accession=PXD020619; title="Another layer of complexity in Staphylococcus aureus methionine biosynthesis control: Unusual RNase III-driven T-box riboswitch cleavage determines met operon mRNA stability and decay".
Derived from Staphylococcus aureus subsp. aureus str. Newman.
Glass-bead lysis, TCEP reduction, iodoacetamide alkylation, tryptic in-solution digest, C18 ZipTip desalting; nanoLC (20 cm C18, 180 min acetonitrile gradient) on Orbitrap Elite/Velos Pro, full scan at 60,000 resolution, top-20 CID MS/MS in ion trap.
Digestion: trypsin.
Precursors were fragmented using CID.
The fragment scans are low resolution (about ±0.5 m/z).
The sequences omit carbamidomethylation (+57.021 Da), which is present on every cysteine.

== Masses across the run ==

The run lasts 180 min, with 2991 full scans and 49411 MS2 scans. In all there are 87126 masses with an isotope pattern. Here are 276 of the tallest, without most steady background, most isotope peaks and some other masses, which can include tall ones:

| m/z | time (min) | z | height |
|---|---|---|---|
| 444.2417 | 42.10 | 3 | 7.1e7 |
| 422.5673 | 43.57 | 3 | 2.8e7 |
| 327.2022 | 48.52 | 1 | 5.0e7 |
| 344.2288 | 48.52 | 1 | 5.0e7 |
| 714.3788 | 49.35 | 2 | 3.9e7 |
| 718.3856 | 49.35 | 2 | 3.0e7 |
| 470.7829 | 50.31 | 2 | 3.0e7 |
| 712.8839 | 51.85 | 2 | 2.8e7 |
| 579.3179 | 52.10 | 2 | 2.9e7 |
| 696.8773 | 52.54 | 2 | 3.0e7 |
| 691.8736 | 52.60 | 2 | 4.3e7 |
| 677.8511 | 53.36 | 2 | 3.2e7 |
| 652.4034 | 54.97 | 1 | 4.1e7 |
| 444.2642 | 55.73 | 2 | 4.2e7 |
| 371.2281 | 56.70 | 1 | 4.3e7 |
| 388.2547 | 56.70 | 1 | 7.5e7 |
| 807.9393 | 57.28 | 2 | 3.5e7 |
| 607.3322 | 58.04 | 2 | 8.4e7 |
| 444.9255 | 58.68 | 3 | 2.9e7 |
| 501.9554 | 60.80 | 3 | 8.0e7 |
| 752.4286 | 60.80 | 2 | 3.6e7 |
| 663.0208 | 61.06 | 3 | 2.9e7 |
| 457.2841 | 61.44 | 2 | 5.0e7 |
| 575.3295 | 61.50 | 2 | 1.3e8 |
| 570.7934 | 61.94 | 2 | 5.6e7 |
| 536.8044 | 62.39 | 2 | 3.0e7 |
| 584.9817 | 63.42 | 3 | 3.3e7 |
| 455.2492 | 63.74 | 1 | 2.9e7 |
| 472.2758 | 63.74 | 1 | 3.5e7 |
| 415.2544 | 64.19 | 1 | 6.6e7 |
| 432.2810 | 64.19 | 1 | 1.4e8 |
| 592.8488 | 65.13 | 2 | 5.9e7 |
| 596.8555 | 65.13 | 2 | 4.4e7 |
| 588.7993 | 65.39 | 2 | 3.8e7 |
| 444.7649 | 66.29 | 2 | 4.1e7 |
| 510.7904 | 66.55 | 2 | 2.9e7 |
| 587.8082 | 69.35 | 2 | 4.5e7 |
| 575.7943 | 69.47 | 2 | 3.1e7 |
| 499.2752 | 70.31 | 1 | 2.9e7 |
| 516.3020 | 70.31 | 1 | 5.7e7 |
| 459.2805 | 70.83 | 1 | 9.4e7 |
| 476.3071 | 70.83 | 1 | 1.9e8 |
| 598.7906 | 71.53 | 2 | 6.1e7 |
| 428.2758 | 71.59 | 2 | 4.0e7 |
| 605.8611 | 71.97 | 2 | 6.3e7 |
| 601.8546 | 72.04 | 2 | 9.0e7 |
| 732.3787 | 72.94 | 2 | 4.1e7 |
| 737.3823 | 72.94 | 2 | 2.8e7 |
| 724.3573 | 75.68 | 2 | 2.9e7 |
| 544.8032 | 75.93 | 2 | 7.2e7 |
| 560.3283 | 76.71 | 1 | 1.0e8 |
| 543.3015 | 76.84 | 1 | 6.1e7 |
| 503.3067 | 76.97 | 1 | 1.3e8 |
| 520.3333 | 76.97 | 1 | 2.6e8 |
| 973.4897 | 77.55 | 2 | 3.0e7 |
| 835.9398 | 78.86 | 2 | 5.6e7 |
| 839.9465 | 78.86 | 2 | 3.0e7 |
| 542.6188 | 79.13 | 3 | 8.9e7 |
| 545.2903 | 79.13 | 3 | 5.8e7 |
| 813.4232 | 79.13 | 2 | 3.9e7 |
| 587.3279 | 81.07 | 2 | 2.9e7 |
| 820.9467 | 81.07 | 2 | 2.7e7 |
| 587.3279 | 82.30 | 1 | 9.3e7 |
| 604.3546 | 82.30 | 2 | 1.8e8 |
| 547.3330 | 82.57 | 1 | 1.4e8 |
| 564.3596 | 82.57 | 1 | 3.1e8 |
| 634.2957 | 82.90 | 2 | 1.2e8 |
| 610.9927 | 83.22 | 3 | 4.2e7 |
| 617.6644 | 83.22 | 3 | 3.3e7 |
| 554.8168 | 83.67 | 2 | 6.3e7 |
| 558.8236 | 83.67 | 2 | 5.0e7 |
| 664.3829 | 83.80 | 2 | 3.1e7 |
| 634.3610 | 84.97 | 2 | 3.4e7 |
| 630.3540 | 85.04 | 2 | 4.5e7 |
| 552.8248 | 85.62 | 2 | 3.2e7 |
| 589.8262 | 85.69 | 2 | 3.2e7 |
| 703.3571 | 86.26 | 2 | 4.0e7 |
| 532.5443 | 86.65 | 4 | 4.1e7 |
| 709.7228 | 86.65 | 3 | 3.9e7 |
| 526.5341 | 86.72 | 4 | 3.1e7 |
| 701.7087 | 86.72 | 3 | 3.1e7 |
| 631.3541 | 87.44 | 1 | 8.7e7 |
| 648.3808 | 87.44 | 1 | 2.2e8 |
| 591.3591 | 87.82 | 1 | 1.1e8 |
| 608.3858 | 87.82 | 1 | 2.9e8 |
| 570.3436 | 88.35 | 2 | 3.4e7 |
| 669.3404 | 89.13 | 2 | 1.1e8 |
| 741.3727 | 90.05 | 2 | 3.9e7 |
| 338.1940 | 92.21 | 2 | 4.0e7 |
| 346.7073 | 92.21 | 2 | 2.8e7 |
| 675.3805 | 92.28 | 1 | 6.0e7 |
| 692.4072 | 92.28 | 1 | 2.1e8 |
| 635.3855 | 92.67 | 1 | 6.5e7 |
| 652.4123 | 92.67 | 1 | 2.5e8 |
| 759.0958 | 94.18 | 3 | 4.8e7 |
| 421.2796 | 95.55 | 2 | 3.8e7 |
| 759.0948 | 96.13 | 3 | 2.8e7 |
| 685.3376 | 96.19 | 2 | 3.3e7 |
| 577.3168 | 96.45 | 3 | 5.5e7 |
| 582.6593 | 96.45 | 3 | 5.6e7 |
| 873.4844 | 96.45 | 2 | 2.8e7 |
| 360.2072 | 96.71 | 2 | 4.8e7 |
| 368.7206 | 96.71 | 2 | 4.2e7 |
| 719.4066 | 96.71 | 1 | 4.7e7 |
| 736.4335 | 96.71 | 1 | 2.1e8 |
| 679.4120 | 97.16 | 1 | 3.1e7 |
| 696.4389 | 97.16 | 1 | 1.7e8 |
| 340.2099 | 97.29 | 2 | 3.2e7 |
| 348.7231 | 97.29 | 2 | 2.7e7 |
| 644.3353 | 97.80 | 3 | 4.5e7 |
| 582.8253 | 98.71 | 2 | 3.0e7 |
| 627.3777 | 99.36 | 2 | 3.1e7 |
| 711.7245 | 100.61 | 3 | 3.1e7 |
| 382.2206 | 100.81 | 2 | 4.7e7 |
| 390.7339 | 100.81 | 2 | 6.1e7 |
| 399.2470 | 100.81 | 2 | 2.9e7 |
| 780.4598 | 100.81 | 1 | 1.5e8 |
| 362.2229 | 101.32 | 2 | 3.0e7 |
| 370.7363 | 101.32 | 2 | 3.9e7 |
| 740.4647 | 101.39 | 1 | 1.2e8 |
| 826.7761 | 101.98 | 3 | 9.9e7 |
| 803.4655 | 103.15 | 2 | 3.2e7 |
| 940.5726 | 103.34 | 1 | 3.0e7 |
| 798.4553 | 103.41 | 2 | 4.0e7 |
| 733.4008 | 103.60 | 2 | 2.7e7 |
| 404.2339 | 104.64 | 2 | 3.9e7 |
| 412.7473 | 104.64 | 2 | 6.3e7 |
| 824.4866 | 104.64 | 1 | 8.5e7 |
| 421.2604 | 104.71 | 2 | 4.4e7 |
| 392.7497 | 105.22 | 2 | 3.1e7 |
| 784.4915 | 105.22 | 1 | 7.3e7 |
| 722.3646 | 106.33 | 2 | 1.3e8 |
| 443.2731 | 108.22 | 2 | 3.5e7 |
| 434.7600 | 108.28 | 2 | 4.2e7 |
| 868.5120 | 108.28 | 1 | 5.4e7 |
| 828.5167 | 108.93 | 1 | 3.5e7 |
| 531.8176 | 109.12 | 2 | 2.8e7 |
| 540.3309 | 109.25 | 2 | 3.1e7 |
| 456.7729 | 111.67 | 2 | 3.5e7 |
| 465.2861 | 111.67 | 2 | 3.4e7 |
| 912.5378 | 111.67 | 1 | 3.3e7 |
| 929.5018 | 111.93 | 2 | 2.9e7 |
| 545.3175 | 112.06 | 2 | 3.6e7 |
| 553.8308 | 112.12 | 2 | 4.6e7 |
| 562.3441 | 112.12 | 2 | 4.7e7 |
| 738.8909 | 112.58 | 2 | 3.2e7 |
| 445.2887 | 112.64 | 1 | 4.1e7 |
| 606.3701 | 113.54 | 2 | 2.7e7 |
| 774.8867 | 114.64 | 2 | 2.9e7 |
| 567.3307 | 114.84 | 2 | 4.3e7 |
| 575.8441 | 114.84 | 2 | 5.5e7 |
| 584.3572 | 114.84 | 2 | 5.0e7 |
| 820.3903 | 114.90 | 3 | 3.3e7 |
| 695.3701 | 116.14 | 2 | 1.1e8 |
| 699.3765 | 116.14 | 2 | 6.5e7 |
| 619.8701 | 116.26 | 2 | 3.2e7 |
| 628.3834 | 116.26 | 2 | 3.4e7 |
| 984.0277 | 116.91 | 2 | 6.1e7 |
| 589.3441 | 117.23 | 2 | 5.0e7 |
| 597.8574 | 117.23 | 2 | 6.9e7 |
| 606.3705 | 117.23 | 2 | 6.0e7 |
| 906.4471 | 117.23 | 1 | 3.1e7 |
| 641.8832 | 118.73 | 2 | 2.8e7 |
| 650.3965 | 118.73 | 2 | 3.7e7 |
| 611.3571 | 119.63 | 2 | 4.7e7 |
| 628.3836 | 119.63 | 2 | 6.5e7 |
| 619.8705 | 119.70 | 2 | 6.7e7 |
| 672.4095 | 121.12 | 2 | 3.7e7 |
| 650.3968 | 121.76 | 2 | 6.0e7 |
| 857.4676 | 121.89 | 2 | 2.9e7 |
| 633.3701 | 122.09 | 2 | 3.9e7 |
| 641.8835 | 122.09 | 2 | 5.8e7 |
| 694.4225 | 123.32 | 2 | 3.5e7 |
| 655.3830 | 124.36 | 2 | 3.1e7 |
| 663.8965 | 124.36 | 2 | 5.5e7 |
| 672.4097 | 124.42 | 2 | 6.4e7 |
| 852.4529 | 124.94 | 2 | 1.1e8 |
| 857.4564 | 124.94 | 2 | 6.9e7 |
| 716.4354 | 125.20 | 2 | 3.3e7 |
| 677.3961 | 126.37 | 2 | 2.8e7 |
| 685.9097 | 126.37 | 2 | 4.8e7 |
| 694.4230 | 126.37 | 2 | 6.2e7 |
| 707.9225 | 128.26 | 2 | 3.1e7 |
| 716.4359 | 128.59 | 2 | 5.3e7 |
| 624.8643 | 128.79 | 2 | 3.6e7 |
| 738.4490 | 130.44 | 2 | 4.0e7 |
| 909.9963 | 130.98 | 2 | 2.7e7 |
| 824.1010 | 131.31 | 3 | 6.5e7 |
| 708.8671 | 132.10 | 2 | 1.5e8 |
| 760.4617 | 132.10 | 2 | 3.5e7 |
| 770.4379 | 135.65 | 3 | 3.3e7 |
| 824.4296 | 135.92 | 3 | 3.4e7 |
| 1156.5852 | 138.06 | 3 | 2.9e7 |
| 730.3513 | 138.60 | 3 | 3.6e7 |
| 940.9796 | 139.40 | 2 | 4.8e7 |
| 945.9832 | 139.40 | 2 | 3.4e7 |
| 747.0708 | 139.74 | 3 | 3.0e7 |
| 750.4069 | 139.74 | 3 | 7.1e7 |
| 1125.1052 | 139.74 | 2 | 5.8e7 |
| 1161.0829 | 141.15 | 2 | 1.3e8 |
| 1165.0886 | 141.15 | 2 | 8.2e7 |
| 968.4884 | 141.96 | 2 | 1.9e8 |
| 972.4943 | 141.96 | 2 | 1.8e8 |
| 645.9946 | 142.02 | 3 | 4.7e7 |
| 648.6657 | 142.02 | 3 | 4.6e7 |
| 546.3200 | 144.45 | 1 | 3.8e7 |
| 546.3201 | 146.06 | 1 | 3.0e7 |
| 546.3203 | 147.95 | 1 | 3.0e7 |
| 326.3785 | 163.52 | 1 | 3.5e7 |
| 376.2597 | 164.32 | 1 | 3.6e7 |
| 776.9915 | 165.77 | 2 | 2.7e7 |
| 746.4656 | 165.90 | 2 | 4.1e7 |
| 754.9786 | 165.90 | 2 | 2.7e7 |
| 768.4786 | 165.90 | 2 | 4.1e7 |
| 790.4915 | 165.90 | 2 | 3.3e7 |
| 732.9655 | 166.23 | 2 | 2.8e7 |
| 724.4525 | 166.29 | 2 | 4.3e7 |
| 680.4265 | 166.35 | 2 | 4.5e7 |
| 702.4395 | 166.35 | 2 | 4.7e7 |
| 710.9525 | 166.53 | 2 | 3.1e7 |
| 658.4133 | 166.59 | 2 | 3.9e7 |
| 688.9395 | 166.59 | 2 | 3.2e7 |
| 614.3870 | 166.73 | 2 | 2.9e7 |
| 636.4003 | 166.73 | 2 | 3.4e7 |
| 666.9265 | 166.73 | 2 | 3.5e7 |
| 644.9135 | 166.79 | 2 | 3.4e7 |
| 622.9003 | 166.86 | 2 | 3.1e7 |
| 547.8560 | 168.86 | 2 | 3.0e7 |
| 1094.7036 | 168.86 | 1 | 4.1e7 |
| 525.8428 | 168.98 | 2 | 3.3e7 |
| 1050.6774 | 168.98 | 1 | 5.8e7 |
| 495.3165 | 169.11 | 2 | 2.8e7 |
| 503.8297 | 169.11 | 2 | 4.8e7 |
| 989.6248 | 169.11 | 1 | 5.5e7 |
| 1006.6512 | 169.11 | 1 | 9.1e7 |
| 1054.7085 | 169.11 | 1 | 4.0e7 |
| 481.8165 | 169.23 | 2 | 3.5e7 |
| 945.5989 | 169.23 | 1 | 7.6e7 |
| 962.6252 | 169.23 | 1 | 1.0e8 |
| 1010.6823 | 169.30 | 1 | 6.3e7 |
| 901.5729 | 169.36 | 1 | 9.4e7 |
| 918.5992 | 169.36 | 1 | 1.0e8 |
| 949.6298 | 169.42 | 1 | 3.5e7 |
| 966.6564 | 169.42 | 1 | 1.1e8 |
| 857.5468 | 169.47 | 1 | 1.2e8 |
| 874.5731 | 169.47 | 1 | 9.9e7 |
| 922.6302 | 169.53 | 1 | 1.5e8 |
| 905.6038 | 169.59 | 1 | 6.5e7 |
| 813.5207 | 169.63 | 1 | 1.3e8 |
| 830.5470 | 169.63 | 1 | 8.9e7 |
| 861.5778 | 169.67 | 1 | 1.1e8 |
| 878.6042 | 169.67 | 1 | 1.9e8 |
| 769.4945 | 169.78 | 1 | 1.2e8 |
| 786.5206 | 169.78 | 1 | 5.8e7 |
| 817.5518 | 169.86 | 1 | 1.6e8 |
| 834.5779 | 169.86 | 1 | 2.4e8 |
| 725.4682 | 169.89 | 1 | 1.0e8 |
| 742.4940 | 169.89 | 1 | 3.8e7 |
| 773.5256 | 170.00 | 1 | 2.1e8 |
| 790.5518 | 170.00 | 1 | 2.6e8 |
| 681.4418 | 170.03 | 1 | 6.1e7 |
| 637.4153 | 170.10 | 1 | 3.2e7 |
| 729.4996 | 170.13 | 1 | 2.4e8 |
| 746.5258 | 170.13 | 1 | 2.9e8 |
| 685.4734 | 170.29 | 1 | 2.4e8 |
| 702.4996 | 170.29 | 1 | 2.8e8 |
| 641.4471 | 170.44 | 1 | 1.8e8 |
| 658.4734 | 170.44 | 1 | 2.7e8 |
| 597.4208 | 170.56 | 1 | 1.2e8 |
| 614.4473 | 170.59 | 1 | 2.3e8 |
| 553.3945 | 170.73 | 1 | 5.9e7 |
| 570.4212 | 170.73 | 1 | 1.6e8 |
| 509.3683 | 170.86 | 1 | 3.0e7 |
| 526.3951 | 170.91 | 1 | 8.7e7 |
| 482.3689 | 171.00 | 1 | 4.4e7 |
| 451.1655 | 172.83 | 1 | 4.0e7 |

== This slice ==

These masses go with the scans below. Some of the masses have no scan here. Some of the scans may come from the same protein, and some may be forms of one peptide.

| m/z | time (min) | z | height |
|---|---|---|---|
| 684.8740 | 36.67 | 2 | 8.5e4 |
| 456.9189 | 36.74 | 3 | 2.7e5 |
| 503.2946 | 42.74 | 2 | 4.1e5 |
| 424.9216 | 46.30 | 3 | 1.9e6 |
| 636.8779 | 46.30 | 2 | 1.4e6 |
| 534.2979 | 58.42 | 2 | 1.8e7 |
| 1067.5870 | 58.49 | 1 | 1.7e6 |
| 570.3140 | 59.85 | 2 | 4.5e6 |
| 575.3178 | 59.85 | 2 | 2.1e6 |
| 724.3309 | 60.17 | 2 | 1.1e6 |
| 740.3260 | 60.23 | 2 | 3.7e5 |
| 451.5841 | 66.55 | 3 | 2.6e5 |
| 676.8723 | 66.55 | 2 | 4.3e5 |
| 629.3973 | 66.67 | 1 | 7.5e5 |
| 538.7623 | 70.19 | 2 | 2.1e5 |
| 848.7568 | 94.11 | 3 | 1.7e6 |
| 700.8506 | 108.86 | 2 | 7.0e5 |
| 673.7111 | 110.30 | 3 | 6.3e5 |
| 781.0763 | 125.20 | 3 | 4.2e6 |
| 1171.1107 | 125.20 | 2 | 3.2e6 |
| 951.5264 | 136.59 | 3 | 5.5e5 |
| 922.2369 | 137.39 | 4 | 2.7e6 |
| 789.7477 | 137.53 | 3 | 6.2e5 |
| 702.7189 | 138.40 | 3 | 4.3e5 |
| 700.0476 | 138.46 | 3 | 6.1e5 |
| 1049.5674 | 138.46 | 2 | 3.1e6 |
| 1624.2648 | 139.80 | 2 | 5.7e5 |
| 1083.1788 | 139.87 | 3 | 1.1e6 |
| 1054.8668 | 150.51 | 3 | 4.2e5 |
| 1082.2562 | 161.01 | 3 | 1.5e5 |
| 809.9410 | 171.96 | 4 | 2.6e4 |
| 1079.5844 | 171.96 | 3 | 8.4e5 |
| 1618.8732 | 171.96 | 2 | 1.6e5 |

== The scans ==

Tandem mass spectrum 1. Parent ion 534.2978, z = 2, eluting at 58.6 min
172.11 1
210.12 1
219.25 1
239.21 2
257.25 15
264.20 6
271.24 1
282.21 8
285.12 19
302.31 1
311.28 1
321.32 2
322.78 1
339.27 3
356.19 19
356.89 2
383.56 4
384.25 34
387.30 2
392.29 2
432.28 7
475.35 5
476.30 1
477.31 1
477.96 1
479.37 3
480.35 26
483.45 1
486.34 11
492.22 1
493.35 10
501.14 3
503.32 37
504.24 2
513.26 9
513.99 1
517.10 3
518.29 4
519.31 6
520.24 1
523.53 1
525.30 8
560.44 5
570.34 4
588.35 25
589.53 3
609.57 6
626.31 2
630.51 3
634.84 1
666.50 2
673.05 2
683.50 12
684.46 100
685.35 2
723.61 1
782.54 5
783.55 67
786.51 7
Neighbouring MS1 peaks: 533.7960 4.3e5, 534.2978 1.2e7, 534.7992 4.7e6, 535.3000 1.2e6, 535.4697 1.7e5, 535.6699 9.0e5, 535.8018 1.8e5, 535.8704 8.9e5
Ion assignments: 282.21 = y2 | 480.35 = y4 | 684.46 = y6 | 783.55 = y7 | 392.29 = y7(2+) | 285.12 = b4 | 384.25 = b5 | 588.35 = b7 | 786.51 = b9 | 264.20 = y2-18 | 519.31 = y5-18 | 666.50 = y6-18 | 513.26 = b6-18 | 570.34 = b7-18 | 257.25 = a4 | 356.19 = a5 | 503.32 = a6 | 560.44 = a7 | 525.30 = p-18(2+) | 520.24 = y5-18+i | 589.53 = b7+i
Proposed peptide: GGGIVFGPTPR[+10.0083] 0.99
Source protein: Large ribosomal subunit protein uL4 (rplD, A6QJ91)

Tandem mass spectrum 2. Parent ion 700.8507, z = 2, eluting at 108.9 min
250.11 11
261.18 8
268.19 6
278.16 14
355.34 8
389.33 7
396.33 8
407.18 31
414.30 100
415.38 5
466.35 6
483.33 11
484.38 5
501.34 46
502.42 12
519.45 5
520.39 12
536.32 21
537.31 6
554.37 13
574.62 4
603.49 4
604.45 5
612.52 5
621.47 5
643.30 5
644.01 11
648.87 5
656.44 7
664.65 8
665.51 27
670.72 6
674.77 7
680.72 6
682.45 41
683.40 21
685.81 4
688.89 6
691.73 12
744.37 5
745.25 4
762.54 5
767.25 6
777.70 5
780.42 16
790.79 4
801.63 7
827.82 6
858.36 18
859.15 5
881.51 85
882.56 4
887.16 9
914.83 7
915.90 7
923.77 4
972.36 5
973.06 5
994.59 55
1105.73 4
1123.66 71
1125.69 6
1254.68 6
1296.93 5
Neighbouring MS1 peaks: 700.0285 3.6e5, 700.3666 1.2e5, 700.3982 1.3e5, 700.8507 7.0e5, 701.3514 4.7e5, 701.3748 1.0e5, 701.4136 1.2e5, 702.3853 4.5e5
Ion assignments: 389.33 = y3 | 502.42 = y4 | 665.51 = y5 | 780.42 = y6 | 881.51 = y7 | 994.59 = y8 | 1123.66 = y9 | 644.01 = y10(2+) | 278.16 = b2 | 407.18 = b3 | 520.39 = b4 | 621.47 = b5 | 1125.69 = b9 | 1254.68 = b10 | 762.54 = y6-18 | 261.18 = b2-17 | 604.45 = b5-17 | 250.11 = a2 | 691.73 = p-18(2+) | 882.56 = y7+i
Proposed peptide: NYEITDYLLEK 0.99
Source protein: Lipid II isoglutaminyl synthase (glutamine-hydrolyzing) subunit GatD (gatD, A0A0H3JN63)

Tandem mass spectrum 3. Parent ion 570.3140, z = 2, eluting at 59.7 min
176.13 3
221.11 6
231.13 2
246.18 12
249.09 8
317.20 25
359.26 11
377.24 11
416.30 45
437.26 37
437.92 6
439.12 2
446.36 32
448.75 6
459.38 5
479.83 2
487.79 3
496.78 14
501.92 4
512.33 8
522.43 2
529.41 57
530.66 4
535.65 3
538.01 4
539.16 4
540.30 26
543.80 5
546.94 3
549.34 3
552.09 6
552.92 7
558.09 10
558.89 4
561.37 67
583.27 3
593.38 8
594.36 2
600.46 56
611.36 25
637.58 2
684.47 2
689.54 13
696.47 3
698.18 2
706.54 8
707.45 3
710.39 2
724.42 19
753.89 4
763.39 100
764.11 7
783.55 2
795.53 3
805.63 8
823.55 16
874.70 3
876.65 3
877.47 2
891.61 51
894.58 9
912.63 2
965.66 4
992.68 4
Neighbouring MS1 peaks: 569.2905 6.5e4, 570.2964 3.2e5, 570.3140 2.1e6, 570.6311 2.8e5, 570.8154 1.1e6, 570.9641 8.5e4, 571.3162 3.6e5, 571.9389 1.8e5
Ion assignments: 246.18 = y2 | 317.20 = y3 | 416.30 = y4 | 529.41 = y5 | 600.46 = y6 | 763.39 = y7 | 891.61 = y8 | 446.36 = y8(2+) | 992.68 = y9 | 496.78 = y9(2+) | 249.09 = b2 | 377.24 = b3 | 540.30 = b4 | 611.36 = b5 | 724.42 = b6 | 823.55 = b7 | 894.58 = b8 | 965.66 = b9 | 231.13 = b2-18 | 359.26 = b3-18 | 522.43 = b4-18 | 593.38 = b5-18 | 221.11 = a2 | 696.47 = a6 | 795.53 = a7 | 561.37 = p-18(2+)
Proposed peptide: FTQYAIVAAR 0.99
Source protein: 3-oxoacyl-[acyl-carrier-protein] synthase 2 (fabF, Q5TKS0)

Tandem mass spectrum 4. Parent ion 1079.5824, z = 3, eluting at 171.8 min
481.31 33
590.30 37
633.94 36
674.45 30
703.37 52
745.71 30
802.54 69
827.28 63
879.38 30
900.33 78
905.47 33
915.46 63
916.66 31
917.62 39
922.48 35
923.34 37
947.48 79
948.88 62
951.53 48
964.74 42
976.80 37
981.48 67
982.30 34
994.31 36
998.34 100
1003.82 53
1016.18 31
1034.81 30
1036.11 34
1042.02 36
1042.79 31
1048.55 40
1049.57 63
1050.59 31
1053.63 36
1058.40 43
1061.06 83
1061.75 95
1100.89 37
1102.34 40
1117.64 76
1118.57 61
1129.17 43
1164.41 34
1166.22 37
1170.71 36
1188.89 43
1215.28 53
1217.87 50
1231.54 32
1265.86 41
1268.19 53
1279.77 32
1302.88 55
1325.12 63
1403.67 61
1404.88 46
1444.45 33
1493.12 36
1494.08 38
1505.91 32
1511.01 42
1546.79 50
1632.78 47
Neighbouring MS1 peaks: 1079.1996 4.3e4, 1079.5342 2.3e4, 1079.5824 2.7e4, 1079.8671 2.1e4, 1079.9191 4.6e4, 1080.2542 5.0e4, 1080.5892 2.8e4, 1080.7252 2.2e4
Ion assignments: 590.30 = y6 | 703.37 = y7 | 802.54 = y8 | 915.46 = y9 | 1117.64 = y11 | 1302.88 = y13 | 1403.67 = y14 | 922.48 = y18(2+) | 1036.11 = y20(2+) | 1164.41 = y23(2+) | 481.31 = b5 | 981.48 = b10 | 1279.77 = b13 | 917.62 = b18(2+) | 1061.06 = b21(2+) | 916.66 = y9+i | 982.30 = b10+i | 1118.57 = y11+i
Proposed peptide: NIPGVQVTTAQGLNVLDITNADSLVITEAAAK 0.90
Source protein: Large ribosomal subunit protein uL4 (rplD, A6QJ91)

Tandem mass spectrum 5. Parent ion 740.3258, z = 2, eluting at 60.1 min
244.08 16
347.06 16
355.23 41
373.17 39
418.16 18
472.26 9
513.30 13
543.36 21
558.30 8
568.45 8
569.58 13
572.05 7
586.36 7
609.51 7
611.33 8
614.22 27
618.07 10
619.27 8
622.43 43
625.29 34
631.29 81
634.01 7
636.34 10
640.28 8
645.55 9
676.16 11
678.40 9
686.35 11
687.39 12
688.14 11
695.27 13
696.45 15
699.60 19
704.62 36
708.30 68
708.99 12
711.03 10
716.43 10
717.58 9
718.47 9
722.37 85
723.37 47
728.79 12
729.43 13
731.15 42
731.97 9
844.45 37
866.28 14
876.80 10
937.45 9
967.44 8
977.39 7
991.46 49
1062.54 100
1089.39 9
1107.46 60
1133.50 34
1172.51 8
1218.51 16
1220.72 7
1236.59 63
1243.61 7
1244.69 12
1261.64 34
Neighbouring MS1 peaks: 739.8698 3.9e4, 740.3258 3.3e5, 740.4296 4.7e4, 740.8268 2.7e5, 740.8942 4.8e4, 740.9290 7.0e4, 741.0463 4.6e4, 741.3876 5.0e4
Ion assignments: 244.08 = y2 | 373.17 = y3 | 543.36 = y5 | 614.22 = y6 | 729.43 = y7 | 844.45 = y8 | 991.46 = y9 | 1062.54 = y10 | 1133.50 = y11 | 1261.64 = y12 | 631.29 = y12(2+) | 347.06 = b3 | 418.16 = b4 | 636.34 = b6 | 866.28 = b8 | 937.45 = b9 | 1107.46 = b11 | 1236.59 = b12 | 558.30 = y11-18(2+) | 1243.61 = y12-18 | 472.26 = b5-17 | 618.07 = b6-18 | 977.39 = b10-17 | 1089.39 = b11-18 | 1218.51 = b12-18 | 731.15 = p-18(2+)
Proposed peptide: AM[+15.9949]QAAM[+15.9949]DDAGIEPK 0.99
Source protein: 3-oxoacyl-[acyl-carrier-protein] synthase 2 (fabF, Q5TKS0)

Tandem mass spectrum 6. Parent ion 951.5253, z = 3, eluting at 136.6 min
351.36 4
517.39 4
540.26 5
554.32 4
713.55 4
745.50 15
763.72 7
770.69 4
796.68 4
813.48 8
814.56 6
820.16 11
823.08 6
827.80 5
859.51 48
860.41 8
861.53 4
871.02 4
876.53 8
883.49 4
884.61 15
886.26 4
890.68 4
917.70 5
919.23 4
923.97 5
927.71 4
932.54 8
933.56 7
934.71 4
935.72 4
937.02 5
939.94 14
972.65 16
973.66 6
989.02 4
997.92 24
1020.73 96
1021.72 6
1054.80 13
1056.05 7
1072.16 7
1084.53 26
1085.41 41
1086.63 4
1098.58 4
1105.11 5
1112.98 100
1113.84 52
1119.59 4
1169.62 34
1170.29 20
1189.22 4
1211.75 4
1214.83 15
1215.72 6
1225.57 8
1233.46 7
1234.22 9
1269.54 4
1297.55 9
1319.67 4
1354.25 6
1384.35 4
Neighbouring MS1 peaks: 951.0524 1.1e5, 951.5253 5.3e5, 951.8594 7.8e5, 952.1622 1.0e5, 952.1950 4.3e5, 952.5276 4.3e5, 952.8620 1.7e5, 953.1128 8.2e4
Ion assignments: 745.50 = y7 | 859.51 = y8 | 972.65 = y9 | 1214.83 = y11 | 1211.75 = b11 | 763.72 = b14(2+) | 820.16 = b15(2+) | 884.61 = b16(2+) | 997.92 = b18(2+) | 1054.80 = b19(2+) | 1189.22 = b22(2+) | 1297.55 = b24(2+) | 860.41 = y8+i | 973.66 = y9+i | 1215.72 = y11+i
Proposed peptide: VQSLAQKLDLDISNIELINPATSELK 0.90
Source protein: Phosphate acetyltransferase (pta, P65862)

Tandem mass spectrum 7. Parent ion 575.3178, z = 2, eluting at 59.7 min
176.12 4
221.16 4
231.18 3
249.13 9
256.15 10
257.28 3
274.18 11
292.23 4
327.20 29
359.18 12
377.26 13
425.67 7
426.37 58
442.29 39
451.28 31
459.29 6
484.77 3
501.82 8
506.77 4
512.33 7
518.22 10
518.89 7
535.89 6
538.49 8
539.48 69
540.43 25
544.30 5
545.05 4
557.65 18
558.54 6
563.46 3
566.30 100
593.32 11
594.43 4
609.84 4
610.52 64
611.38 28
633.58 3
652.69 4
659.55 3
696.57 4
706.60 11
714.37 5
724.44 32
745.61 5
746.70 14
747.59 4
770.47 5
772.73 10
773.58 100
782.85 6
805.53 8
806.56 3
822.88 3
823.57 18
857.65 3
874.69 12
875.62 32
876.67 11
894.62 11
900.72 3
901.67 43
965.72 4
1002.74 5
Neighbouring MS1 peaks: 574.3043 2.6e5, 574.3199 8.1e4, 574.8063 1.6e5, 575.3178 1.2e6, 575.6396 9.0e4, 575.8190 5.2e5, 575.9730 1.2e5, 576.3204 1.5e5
Compared with scan 3, the neutral mass is about 10.01 Da heavier. The peaks in common include that scan's b2, b3, b6, b7, b8 and b9. Moved by the same mass: that scan's y2 to 256.15, y3 to 327.20, y4 to 426.37, y5 to 539.48, y6 to 610.52.
Ion assignments: 256.15 = y2 | 327.20 = y3 | 426.37 = y4 | 539.48 = y5 | 610.52 = y6 | 773.58 = y7 | 901.67 = y8 | 451.28 = y8(2+) | 1002.74 = y9 | 249.13 = b2 | 377.26 = b3 | 724.44 = b6 | 823.57 = b7 | 894.62 = b8 | 965.72 = b9 | 231.18 = b2-18 | 359.18 = b3-18 | 593.32 = b5-18 | 805.53 = b7-18 | 221.16 = a2 | 512.33 = a4 | 566.30 = p-18(2+)
Proposed peptide: FTQYAIVAAR[+10.0083] 0.99
Source protein: 3-oxoacyl-[acyl-carrier-protein] synthase 2 (fabF, Q5TKS0)

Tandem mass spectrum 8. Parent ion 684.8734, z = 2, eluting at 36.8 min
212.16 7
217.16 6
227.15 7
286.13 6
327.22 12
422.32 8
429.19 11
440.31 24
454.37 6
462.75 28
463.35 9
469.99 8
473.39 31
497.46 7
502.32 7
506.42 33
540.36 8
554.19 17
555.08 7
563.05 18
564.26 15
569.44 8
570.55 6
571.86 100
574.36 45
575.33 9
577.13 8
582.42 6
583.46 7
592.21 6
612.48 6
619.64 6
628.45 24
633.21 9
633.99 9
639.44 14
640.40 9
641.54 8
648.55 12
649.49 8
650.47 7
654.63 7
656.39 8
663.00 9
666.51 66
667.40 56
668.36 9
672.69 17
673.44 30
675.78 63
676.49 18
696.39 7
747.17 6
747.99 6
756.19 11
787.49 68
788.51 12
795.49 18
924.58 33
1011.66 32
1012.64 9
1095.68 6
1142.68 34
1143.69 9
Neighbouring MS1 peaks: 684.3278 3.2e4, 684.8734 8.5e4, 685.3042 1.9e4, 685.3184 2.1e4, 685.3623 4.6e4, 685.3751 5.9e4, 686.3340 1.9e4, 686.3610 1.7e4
Ion assignments: 473.39 = y4 | 574.36 = y5 | 673.44 = y6 | 787.49 = y7 | 924.58 = y8 | 462.75 = y8(2+) | 1011.66 = y9 | 506.42 = y9(2+) | 1142.68 = y10 | 571.86 = y10(2+) | 628.45 = y11(2+) | 227.15 = b2 | 582.42 = b5 | 696.39 = b6 | 795.49 = b7 | 1095.68 = b10 | 656.39 = y6-17 | 497.46 = y9-18(2+) | 563.05 = y10-18(2+) | 675.78 = p-18(2+) | 575.33 = y5+i | 788.51 = y7+i | 1012.64 = y9+i | 1143.69 = y10+i
Proposed peptide: IIMSHNVTAQVR 0.99
Source protein: Adapter protein MecA (mecA, A6QFK8)

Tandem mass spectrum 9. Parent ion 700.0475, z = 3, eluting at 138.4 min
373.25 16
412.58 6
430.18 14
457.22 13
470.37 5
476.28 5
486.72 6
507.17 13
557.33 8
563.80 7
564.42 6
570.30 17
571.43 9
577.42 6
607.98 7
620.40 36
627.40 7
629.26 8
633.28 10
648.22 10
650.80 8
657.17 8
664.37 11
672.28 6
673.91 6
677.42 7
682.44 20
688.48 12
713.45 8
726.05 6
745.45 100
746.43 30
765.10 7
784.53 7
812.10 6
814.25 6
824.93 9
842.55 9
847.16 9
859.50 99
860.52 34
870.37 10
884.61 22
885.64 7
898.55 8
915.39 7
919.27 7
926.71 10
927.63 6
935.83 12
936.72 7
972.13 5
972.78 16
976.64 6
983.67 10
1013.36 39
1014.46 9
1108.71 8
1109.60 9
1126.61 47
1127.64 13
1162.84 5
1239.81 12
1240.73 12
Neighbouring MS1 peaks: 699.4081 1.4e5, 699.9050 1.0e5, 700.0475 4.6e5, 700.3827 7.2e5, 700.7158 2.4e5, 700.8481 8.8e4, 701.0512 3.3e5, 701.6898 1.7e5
Against scan 6, this peptide measures about 754.43 Da lighter. Recurring here: scan 6's y7 and y8. Shifted by that mass, divided by the ion's charge: scan 6's b11 to 457.22 (b4 here), b16(2+) to 507.17 (b9(2+) here), b18(2+) to 620.40 (b11(2+) here), b19(2+) to 677.42 (b12(2+) here), b22(2+) to 812.10 (b15(2+) here).
Ion assignments: 476.28 = y4 | 577.42 = y5 | 745.45 = y7 | 373.25 = y7(2+) | 859.50 = y8 | 430.18 = y8(2+) | 486.72 = y9(2+) | 607.98 = y11(2+) | 664.37 = y12(2+) | 765.10 = y14(2+) | 935.83 = y17(2+) | 457.22 = b4 | 570.30 = b5 | 884.61 = b8 | 507.17 = b9(2+) | 1126.61 = b10 | 563.80 = b10(2+) | 1239.81 = b11 | 620.40 = b11(2+) | 677.42 = b12(2+) | 726.05 = b13(2+) | 812.10 = b15(2+) | 976.64 = b18(2+) | 842.55 = y8-17 | 926.71 = y17-18(2+) | 1109.60 = b10-17 | 746.43 = y7+i | 860.52 = y8+i | 885.64 = b8+i | 1127.64 = b10+i
Proposed peptide: LDLDISNIELINPATSELK 0.99
Source protein: Phosphate acetyltransferase (pta, P65862)

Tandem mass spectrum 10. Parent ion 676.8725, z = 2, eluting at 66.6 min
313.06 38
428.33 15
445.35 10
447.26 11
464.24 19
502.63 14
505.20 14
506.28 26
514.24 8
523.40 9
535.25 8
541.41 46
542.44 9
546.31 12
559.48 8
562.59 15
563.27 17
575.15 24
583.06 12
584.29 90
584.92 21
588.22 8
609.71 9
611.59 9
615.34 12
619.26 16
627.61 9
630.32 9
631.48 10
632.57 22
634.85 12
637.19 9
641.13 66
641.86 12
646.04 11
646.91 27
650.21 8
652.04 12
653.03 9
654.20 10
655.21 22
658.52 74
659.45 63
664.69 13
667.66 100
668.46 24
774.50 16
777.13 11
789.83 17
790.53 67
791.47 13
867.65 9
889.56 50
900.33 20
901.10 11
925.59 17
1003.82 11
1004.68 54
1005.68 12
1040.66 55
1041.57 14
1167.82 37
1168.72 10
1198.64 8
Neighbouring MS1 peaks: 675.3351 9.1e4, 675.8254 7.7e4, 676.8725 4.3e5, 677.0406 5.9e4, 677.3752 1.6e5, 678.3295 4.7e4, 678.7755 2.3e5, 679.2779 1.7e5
Ion assignments: 313.06 = y3 | 428.33 = y4 | 541.41 = y5 | 790.53 = y7 | 889.56 = y8 | 445.35 = y8(2+) | 1004.68 = y9 | 1167.82 = y10 | 584.29 = y10(2+) | 464.24 = b4 | 563.27 = b5 | 925.59 = b8 | 1040.66 = b9 | 1198.64 = b11 | 523.40 = y5-18 | 447.26 = b4-17 | 546.31 = b5-17 | 535.25 = a5 | 667.66 = p-18(2+) | 542.44 = y5+i | 791.47 = y7+i | 1005.68 = y9+i | 1041.57 = b9+i | 1168.72 = y10+i
Proposed peptide: ANYDVLK[+8.0142]LDGTK[+8.0142] 0.99
Source protein: Large ribosomal subunit protein uL4 (rplD, A6QJ91)

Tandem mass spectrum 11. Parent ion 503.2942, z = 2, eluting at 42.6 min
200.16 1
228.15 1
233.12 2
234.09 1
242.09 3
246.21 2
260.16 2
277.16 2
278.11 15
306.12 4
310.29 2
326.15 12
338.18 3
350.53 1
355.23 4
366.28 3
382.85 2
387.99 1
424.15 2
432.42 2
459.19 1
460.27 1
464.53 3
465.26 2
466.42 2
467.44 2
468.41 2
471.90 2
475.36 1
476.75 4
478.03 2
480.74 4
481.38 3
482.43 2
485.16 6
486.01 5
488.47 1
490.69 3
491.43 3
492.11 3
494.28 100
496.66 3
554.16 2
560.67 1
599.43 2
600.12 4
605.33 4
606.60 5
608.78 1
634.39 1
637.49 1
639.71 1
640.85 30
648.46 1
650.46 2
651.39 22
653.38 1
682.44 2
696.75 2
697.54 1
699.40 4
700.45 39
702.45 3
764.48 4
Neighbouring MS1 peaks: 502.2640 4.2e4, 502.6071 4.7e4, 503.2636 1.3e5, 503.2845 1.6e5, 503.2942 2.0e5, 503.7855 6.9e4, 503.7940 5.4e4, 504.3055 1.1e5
Ion assignments: 366.28 = y3 | 278.11 = y5(2+) | 651.39 = y6 | 326.15 = y6(2+) | 764.48 = y7 | 242.09 = b2 | 355.23 = b3 | 338.18 = b3-17 | 494.28 = p-18(2+)
Proposed peptide: QLLPSTPNK[+8.0142] 0.90
Source protein: Probable quinol oxidase subunit 2 (qoxA, Q99V36)

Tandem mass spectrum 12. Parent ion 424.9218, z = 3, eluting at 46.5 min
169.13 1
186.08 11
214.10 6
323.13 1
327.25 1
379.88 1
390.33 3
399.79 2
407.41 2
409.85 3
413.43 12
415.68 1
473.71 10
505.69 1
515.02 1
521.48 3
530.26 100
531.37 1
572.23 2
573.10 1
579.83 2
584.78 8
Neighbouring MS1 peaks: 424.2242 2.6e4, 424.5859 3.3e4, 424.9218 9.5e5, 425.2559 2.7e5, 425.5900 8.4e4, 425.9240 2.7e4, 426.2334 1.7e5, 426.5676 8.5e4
Ion assignments: 473.71 = y8(2+) | 530.26 = y9(2+) | 579.83 = y10(2+) | 214.10 = b2 | 521.48 = y9-18(2+) | 186.08 = a2
Proposed peptide: NVLSTLEQPK[+8.0142]K[+8.0142] 0.99
Source protein: Large ribosomal subunit protein uL4 (rplD, A6QJ91)

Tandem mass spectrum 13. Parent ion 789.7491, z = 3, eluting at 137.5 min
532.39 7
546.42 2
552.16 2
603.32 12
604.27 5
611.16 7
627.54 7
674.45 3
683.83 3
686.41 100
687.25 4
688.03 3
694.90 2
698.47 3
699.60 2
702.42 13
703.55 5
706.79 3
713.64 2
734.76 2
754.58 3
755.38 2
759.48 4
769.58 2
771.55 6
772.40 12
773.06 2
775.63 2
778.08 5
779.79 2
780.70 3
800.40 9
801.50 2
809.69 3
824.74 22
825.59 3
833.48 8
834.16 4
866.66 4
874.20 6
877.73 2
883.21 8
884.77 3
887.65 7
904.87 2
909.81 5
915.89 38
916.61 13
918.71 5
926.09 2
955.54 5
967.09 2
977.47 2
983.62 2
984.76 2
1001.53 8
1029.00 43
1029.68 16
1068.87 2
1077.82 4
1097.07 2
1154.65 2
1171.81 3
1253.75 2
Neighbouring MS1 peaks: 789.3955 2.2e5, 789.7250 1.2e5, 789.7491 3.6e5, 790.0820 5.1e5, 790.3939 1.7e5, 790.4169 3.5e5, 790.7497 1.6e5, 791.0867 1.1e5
Ion assignments: 800.40 = y7 | 887.65 = y8 | 1001.53 = y9 | 918.71 = y18(2+) | 532.39 = b5 | 603.32 = b6 | 702.42 = b7 | 759.48 = b8 | 955.54 = b10 | 1253.75 = b13 | 686.41 = y6-17 | 687.25 = y6-17+i | 801.50 = y7+i
Proposed peptide: [+26.0157]-LGGYDAVGPVLQGLNSPVNDLSR 0.85
Source protein: Phosphate acetyltransferase (pta, P65862)

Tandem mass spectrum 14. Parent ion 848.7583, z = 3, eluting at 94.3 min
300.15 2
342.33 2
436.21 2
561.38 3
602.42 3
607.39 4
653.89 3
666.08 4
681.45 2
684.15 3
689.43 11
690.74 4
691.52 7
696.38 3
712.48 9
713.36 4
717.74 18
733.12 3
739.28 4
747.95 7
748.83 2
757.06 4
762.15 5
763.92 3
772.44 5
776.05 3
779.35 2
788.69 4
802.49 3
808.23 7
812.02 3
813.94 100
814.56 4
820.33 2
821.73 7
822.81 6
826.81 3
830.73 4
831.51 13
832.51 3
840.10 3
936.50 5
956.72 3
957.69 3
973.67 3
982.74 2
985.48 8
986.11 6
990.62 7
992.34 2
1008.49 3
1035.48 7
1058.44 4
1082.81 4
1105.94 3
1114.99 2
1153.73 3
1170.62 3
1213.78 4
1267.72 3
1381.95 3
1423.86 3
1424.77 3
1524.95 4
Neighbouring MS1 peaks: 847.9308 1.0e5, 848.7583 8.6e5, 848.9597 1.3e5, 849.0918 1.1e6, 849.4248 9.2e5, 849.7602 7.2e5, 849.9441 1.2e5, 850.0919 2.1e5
Ion assignments: 436.21 = y4 | 973.67 = y18(2+) | 712.48 = b7 | 831.51 = b16(2+) | 713.36 = b7+i
Proposed peptide: LTGDIVIESDTFGTIVGFENHGGR[+10.0083] 0.35
Source protein: Lipid II isoglutaminyl synthase (glutamine-hydrolyzing) subunit GatD (gatD, A0A0H3JN63), if the peptide is right

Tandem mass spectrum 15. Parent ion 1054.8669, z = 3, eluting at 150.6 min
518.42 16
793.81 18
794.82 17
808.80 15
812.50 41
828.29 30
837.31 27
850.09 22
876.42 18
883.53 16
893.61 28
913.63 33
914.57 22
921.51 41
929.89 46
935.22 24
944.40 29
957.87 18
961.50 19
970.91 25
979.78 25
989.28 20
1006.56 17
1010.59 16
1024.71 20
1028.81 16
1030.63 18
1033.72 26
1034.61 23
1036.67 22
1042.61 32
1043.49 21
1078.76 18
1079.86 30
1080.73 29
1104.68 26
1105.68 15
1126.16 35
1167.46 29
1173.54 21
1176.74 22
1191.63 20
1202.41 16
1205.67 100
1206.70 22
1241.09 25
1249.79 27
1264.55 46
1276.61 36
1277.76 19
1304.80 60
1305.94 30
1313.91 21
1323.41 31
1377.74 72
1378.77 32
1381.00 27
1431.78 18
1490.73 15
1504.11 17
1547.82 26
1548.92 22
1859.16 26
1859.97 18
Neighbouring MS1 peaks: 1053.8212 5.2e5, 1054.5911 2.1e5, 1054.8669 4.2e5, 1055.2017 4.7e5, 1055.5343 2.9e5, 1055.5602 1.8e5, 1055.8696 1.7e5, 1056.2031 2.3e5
Ion assignments: 518.42 = y4 | 812.50 = y6 | 913.63 = y7 | 1042.61 = y8 | 1205.67 = y9 | 1276.61 = y10 | 1377.74 = y11 | 1490.73 = y12 | 1547.82 = y13 | 1859.16 = y16 | 929.89 = y16(2+) | 1079.86 = y19(2+) | 1104.68 = b11 | 1191.63 = b12 | 1304.80 = b13 | 808.80 = b16(2+) | 837.31 = b17(2+) | 893.61 = b18(2+) | 944.40 = b19(2+) | 979.78 = b20(2+) | 1249.79 = b24(2+) | 1323.41 = b25(2+) | 1381.00 = b26(2+) | 828.29 = b17-18(2+) | 935.22 = b19-18(2+) | 914.57 = y7+i | 1043.49 = y8+i | 1105.68 = b11+i | 1206.70 = y9+i | 1277.76 = y10+i | 1305.94 = b13+i | 1378.77 = y11+i | 1548.92 = y13+i | 1859.97 = y16+i
Proposed peptide: APHNISANEAVSLPLTGITAYETFFDTFK[+8.0142] 0.99
Source protein: Zinc-type alcohol dehydrogenase-like protein SAV2186 (SAV2186, P63475)

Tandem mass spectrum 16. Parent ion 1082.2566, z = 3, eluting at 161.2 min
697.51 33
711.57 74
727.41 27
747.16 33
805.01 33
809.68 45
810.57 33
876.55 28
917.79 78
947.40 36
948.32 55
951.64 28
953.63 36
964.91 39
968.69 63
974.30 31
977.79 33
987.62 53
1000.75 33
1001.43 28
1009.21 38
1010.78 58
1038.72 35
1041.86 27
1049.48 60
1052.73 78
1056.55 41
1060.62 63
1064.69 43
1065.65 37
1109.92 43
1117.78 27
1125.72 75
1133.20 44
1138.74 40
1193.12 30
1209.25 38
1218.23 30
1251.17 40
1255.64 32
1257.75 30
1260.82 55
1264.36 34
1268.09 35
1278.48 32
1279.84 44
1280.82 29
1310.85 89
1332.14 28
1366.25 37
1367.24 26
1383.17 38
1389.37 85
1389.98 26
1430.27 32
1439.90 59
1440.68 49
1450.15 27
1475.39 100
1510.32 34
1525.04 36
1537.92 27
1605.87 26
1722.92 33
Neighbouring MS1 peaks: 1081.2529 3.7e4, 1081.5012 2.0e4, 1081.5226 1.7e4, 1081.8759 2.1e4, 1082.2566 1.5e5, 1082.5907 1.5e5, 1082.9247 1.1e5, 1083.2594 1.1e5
Relative to scan 4, the neutral mass is about 8.02 Da heavier. Shared peaks include scan 4's b13, b18(2+) and b21(2+). Shifted by that mass: that scan's y7 to 711.57, y8 to 810.57, y11 to 1125.72, y13 to 1310.85.
Ion assignments: 711.57 = y7 | 810.57 = y8 | 1010.78 = y10 | 1125.72 = y11 | 1310.85 = y13 | 1525.04 = y15 | 1383.17 = y27(2+) | 809.68 = b8 | 1279.84 = b13 | 917.79 = b18(2+) | 1060.62 = b21(2+) | 1218.23 = b24(2+) | 1268.09 = b25(2+) | 1510.32 = b30(2+) | 1280.82 = b13+i
Proposed peptide: NIPGVQVTTAQGLNVLDITNADSLVITEAAAK[+8.0142] 0.90
Source protein: Large ribosomal subunit protein uL4 (rplD, A6QJ91)

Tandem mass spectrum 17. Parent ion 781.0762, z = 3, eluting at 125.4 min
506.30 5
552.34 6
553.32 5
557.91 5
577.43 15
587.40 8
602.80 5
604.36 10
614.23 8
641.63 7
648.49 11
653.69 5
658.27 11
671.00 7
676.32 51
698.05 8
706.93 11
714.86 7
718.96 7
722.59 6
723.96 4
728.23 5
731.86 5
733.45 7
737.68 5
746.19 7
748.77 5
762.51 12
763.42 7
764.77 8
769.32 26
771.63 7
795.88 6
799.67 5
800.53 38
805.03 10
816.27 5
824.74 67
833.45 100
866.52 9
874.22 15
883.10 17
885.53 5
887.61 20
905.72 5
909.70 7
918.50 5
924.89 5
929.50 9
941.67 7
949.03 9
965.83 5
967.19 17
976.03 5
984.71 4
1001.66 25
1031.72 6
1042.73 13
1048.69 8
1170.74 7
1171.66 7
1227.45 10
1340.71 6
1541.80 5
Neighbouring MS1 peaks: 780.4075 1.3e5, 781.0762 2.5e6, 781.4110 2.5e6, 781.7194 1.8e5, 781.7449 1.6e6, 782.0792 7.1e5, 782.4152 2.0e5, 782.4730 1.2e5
Relative to scan 13, the neutral mass is about 26.02 Da lighter. Shared peaks include that scan's y7, y8 and y9. Shifted by that mass: that scan's b5 to 506.30, b7 to 676.32, b8 to 733.45, b10 to 929.50.
Ion assignments: 604.36 = y5 | 800.53 = y7 | 887.61 = y8 | 1001.66 = y9 | 557.91 = y10(2+) | 1171.66 = y11 | 706.93 = y13(2+) | 805.03 = y15(2+) | 833.45 = y16(2+) | 883.10 = y17(2+) | 506.30 = b5 | 676.32 = b7 | 733.45 = b8 | 929.50 = b10 | 1042.73 = b11 | 1170.74 = b12 | 614.23 = b13(2+) | 1340.71 = b14 | 671.00 = b14(2+) | 1541.80 = b16 | 771.63 = b16(2+) | 587.40 = y5-17 | 824.74 = y16-18(2+) | 874.22 = y17-18(2+) | 967.19 = y19-18(2+) | 658.27 = b7-18 | 762.51 = b16-18(2+) | 648.49 = a7
Proposed peptide: LGGYDAVGPVLQGLNSPVNDLSR 0.99
Source protein: Phosphate acetyltransferase (pta, P65862)

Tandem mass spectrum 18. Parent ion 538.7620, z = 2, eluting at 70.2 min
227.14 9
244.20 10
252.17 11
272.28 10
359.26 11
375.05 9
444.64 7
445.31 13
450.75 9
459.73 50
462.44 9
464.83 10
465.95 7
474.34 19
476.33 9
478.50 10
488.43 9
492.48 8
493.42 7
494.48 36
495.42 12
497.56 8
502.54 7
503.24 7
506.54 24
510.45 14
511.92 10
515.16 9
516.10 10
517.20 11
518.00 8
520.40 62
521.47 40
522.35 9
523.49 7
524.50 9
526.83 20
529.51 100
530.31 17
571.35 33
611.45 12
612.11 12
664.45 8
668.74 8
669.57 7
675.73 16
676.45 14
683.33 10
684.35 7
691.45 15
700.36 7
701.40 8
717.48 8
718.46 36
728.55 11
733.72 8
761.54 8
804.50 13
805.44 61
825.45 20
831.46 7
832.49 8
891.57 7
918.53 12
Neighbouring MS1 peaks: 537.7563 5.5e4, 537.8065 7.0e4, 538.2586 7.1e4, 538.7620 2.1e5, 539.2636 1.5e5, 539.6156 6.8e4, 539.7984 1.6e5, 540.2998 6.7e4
Ion assignments: 252.17 = y2 | 571.35 = y5 | 718.46 = y6 | 805.44 = y7 | 918.53 = y8 | 459.73 = y8(2+) | 272.28 = b3 | 359.26 = b4 | 825.45 = b8 | 700.36 = y6-18 | 701.40 = y6-17 | 244.20 = a3 | 529.51 = p-18(2+)
Proposed peptide: SALSFGM[+15.9949]DPK[+8.0142] 0.99
Source protein: Phosphate acetyltransferase (pta, P65862)

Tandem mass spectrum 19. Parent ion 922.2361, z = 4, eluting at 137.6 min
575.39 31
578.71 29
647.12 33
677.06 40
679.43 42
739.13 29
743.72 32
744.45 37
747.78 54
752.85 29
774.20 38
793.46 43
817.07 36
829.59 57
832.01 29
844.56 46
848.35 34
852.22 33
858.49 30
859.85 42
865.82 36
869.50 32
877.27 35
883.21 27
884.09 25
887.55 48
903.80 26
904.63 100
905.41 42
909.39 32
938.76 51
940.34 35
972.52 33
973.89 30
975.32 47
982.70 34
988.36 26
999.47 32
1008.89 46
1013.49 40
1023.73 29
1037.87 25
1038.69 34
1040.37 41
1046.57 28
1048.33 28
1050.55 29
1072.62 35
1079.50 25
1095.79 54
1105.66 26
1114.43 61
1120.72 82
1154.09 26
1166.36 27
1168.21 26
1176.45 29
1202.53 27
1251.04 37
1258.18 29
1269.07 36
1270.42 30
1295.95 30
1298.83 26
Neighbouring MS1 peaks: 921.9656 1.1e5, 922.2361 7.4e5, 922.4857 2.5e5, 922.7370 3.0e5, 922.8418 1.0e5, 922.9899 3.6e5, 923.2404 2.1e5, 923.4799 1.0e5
Ion assignments: nothing assigned
Proposed peptide: no peptide assigned

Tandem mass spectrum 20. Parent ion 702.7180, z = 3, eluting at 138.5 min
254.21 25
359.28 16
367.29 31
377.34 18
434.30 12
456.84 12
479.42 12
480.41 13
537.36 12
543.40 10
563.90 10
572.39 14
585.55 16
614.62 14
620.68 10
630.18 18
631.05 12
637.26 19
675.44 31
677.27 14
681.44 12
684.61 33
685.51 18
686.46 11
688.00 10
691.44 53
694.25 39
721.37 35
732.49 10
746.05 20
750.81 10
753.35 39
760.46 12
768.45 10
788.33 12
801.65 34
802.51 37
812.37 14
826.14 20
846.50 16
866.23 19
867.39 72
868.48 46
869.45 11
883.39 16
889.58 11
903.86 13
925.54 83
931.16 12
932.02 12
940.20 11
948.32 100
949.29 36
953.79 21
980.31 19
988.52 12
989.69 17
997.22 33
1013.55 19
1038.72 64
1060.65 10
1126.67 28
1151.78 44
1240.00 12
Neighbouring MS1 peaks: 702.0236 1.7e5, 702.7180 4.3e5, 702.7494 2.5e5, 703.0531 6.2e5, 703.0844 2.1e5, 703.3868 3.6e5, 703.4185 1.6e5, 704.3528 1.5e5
Compared with scan 9, this peptide measures about 8.01 Da heavier. The peaks in common include that scan's b10, b10(2+), b11(2+), b12(2+) and b15(2+). Moved by the same mass, divided by the ion's charge: scan 9's y7 to 753.35, y8 to 867.39, y8(2+) to 434.30.
Ion assignments: 753.35 = y7 | 867.39 = y8 | 434.30 = y8(2+) | 980.31 = y9 | 883.39 = y16(2+) | 997.22 = y18(2+) | 1013.55 = b9 | 1126.67 = b10 | 563.90 = b10(2+) | 620.68 = b11(2+) | 677.27 = b12(2+) | 812.37 = b15(2+) | 846.50 = b16-18(2+) | 868.48 = y8+i
Proposed peptide: LDLDISNIELINPATSELK[+8.0142] 0.99
Source protein: Phosphate acetyltransferase (pta, P65862)

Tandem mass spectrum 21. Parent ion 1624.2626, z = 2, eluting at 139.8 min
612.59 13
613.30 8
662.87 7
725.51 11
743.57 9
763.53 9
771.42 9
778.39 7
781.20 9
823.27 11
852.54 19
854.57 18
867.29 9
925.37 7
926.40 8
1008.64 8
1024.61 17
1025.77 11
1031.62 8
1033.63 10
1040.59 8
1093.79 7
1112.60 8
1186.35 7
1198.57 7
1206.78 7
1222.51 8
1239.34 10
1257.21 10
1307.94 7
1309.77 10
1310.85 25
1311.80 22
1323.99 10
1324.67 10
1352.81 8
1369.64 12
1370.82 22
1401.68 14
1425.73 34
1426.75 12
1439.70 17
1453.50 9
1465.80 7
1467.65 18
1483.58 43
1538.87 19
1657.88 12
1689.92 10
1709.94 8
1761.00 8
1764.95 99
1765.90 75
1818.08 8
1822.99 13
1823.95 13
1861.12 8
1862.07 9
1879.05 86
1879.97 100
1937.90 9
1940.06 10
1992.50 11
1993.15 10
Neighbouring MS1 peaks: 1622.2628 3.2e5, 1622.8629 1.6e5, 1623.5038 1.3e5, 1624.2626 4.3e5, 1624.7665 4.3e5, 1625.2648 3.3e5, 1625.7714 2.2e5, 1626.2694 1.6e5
Ion assignments: 612.59 = y6 | 725.51 = y7 | 854.57 = y8 | 925.37 = y9 | 1310.85 = y13 | 1425.73 = y14 | 1538.87 = y15 | 1764.95 = y17 | 1879.05 = y18 | 1198.57 = y23(2+) | 1369.64 = b12 | 1483.58 = b13 | 1709.94 = b15 | 1822.99 = b16 | 1937.90 = b17 | 1206.78 = y12-17 | 1861.12 = y18-18 | 1008.64 = b9-17 | 1239.34 = b11-17 | 1352.81 = b12-17 | 1465.80 = b13-18 | 1311.80 = y13+i | 1426.75 = y14+i | 1765.90 = y17+i | 1823.95 = b16+i | 1862.07 = y18-18+i | 1879.97 = y18+i
Proposed peptide: GDEQYIFGDCAINPELDSQGLAEIAVESAK[+8.0142] 0.90
Source protein: Phosphate acetyltransferase (pta, P65862)

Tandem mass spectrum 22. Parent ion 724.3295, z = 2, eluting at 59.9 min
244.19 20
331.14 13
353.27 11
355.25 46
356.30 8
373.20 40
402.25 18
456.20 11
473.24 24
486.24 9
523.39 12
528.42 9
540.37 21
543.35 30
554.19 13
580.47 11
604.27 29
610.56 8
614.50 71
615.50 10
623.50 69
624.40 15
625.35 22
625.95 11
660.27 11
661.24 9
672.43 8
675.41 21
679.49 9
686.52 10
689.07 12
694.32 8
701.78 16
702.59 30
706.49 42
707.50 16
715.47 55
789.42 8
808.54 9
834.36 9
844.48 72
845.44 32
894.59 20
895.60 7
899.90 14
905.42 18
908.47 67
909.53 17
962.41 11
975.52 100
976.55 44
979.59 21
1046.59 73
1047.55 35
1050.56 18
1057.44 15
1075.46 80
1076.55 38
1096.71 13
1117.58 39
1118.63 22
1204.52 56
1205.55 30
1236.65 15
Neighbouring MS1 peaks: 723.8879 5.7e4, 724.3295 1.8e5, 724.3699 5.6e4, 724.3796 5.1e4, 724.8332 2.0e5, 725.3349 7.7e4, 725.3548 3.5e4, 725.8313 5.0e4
Against scan 5, this peptide measures about 31.99 Da lighter. Shared peaks include scan 5's y2, y3, y5, y6 and y8. Moved by the same mass: scan 5's b6 to 604.27, b8 to 834.36, b9 to 905.42, b11 to 1075.46, b12 to 1204.52.
Ion assignments: 244.19 = y2 | 373.20 = y3 | 486.24 = y4 | 543.35 = y5 | 614.50 = y6 | 844.48 = y8 | 975.52 = y9 | 1046.59 = y10 | 1117.58 = y11 | 623.50 = y12(2+) | 689.07 = y13(2+) | 331.14 = b3 | 402.25 = b4 | 473.24 = b5 | 604.27 = b6 | 834.36 = b8 | 905.42 = b9 | 962.41 = b10 | 1075.46 = b11 | 1204.52 = b12 | 355.25 = y3-18 | 456.20 = b5-17 | 1057.44 = b11-18 | 715.47 = p-18(2+) | 615.50 = y6+i | 845.44 = y8+i | 976.55 = y9+i | 1047.55 = y10+i | 1076.55 = b11+i | 1118.63 = y11+i | 1205.55 = b12+i
Proposed peptide: AMQAAMDDAGIEPK 0.99
Source protein: 3-oxoacyl-[acyl-carrier-protein] synthase 2 (fabF, Q5TKS0)

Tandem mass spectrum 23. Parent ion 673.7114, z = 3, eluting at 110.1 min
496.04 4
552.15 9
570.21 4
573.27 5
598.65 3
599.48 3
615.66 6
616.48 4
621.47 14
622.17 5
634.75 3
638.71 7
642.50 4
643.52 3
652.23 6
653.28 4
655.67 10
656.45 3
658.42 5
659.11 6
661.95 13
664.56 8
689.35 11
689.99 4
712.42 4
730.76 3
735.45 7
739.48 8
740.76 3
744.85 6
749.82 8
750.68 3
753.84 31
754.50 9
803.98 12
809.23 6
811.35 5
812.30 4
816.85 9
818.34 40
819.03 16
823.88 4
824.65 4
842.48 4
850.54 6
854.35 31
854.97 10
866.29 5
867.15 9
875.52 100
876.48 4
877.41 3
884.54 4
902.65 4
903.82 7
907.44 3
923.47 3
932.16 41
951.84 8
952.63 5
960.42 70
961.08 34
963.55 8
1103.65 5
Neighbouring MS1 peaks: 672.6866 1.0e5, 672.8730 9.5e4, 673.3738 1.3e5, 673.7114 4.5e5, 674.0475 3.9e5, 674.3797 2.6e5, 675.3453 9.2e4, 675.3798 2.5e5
Ion assignments: 735.45 = y6 | 850.54 = y7 | 963.55 = y8 | 689.35 = y12(2+) | 753.84 = y13(2+) | 818.34 = y14(2+) | 875.52 = y15(2+) | 932.16 = y16(2+) | 960.42 = y17(2+)
Proposed peptide: VGLNEETLSILDTEITK[+8.0142]K[+8.0142] 0.99
Source protein: HPr kinase/phosphorylase (hprK, A6QF68)

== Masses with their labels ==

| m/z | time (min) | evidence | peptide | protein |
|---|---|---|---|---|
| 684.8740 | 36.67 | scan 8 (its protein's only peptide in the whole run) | IIMSHNVTAQVR | mecA (rests on one peptide) |
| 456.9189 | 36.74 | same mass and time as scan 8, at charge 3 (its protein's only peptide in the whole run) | IIMSHNVTAQVR | mecA (rests on one peptide) |
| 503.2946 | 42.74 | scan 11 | QLLPSTPNK[+8.0142] | qoxA |
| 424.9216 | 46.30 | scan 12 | NVLSTLEQPK[+8.0142]K[+8.0142] | rplD |
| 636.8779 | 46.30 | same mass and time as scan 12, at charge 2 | NVLSTLEQPK[+8.0142]K[+8.0142] | rplD |
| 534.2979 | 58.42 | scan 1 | GGGIVFGPTPR[+10.0083] | rplD |
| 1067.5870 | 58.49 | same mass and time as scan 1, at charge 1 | GGGIVFGPTPR[+10.0083] | rplD |
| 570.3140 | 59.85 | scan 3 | FTQYAIVAAR | fabF |
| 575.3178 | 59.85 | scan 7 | FTQYAIVAAR[+10.0083] | fabF |
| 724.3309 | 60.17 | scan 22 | AMQAAMDDAGIEPK | fabF |
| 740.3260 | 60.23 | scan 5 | AM[+15.9949]QAAM[+15.9949]DDAGIEPK | fabF |
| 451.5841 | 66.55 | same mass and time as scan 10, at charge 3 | ANYDVLK[+8.0142]LDGTK[+8.0142] | rplD |
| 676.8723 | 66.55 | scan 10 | ANYDVLK[+8.0142]LDGTK[+8.0142] | rplD |
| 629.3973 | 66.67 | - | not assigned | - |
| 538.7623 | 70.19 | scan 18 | SALSFGM[+15.9949]DPK[+8.0142] | pta |
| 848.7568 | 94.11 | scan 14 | LTGDIVIESDTFGTIVGFENHGGR[+10.0083] (only a guess) | gatD, if the peptide is right |
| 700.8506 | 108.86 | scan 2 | NYEITDYLLEK | gatD |
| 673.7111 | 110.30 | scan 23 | VGLNEETLSILDTEITK[+8.0142]K[+8.0142] | hprK |
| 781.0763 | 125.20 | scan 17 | LGGYDAVGPVLQGLNSPVNDLSR | pta |
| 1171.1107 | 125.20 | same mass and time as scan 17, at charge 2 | LGGYDAVGPVLQGLNSPVNDLSR | pta |
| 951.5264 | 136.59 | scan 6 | VQSLAQKLDLDISNIELINPATSELK | pta |
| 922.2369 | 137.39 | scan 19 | not assigned | - |
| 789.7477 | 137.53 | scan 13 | [+26.0157]-LGGYDAVGPVLQGLNSPVNDLSR | pta |
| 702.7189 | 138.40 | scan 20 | LDLDISNIELINPATSELK[+8.0142] | pta |
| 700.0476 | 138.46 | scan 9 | LDLDISNIELINPATSELK | pta |
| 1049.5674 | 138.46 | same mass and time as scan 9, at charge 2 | LDLDISNIELINPATSELK | pta |
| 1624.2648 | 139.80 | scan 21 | GDEQYIFGDCAINPELDSQGLAEIAVESAK[+8.0142] | pta |
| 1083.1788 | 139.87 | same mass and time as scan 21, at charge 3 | GDEQYIFGDCAINPELDSQGLAEIAVESAK[+8.0142] | pta |
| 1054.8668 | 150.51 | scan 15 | APHNISANEAVSLPLTGITAYETFFDTFK[+8.0142] | SAV2186 |
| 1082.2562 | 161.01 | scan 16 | NIPGVQVTTAQGLNVLDITNADSLVITEAAAK[+8.0142] | rplD |
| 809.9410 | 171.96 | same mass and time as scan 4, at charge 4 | NIPGVQVTTAQGLNVLDITNADSLVITEAAAK | rplD |
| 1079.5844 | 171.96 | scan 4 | NIPGVQVTTAQGLNVLDITNADSLVITEAAAK | rplD |
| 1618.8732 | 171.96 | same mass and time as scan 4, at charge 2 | NIPGVQVTTAQGLNVLDITNADSLVITEAAAK | rplD |

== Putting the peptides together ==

- Scans 1, 4, 10, 12 and 16: 4 peptides of Large ribosomal subunit protein uL4 (rplD, A6QJ91). These scans cover residues 2-13, 85-95, 141-151 and 169-200 of its 207 residues.
- Scans 3, 5, 7 and 22: 2 peptides of 3-oxoacyl-[acyl-carrier-protein] synthase 2 (fabF, Q5TKS0). These scans cover residues 68-77 and 276-289 of its 403 residues.
- Scans 6, 9, 13, 17, 18, 20 and 21: 5 peptides of Phosphate acetyltransferase (pta, P65862). These scans cover residues 53-78, 158-197 and 286-308 of its 328 residues.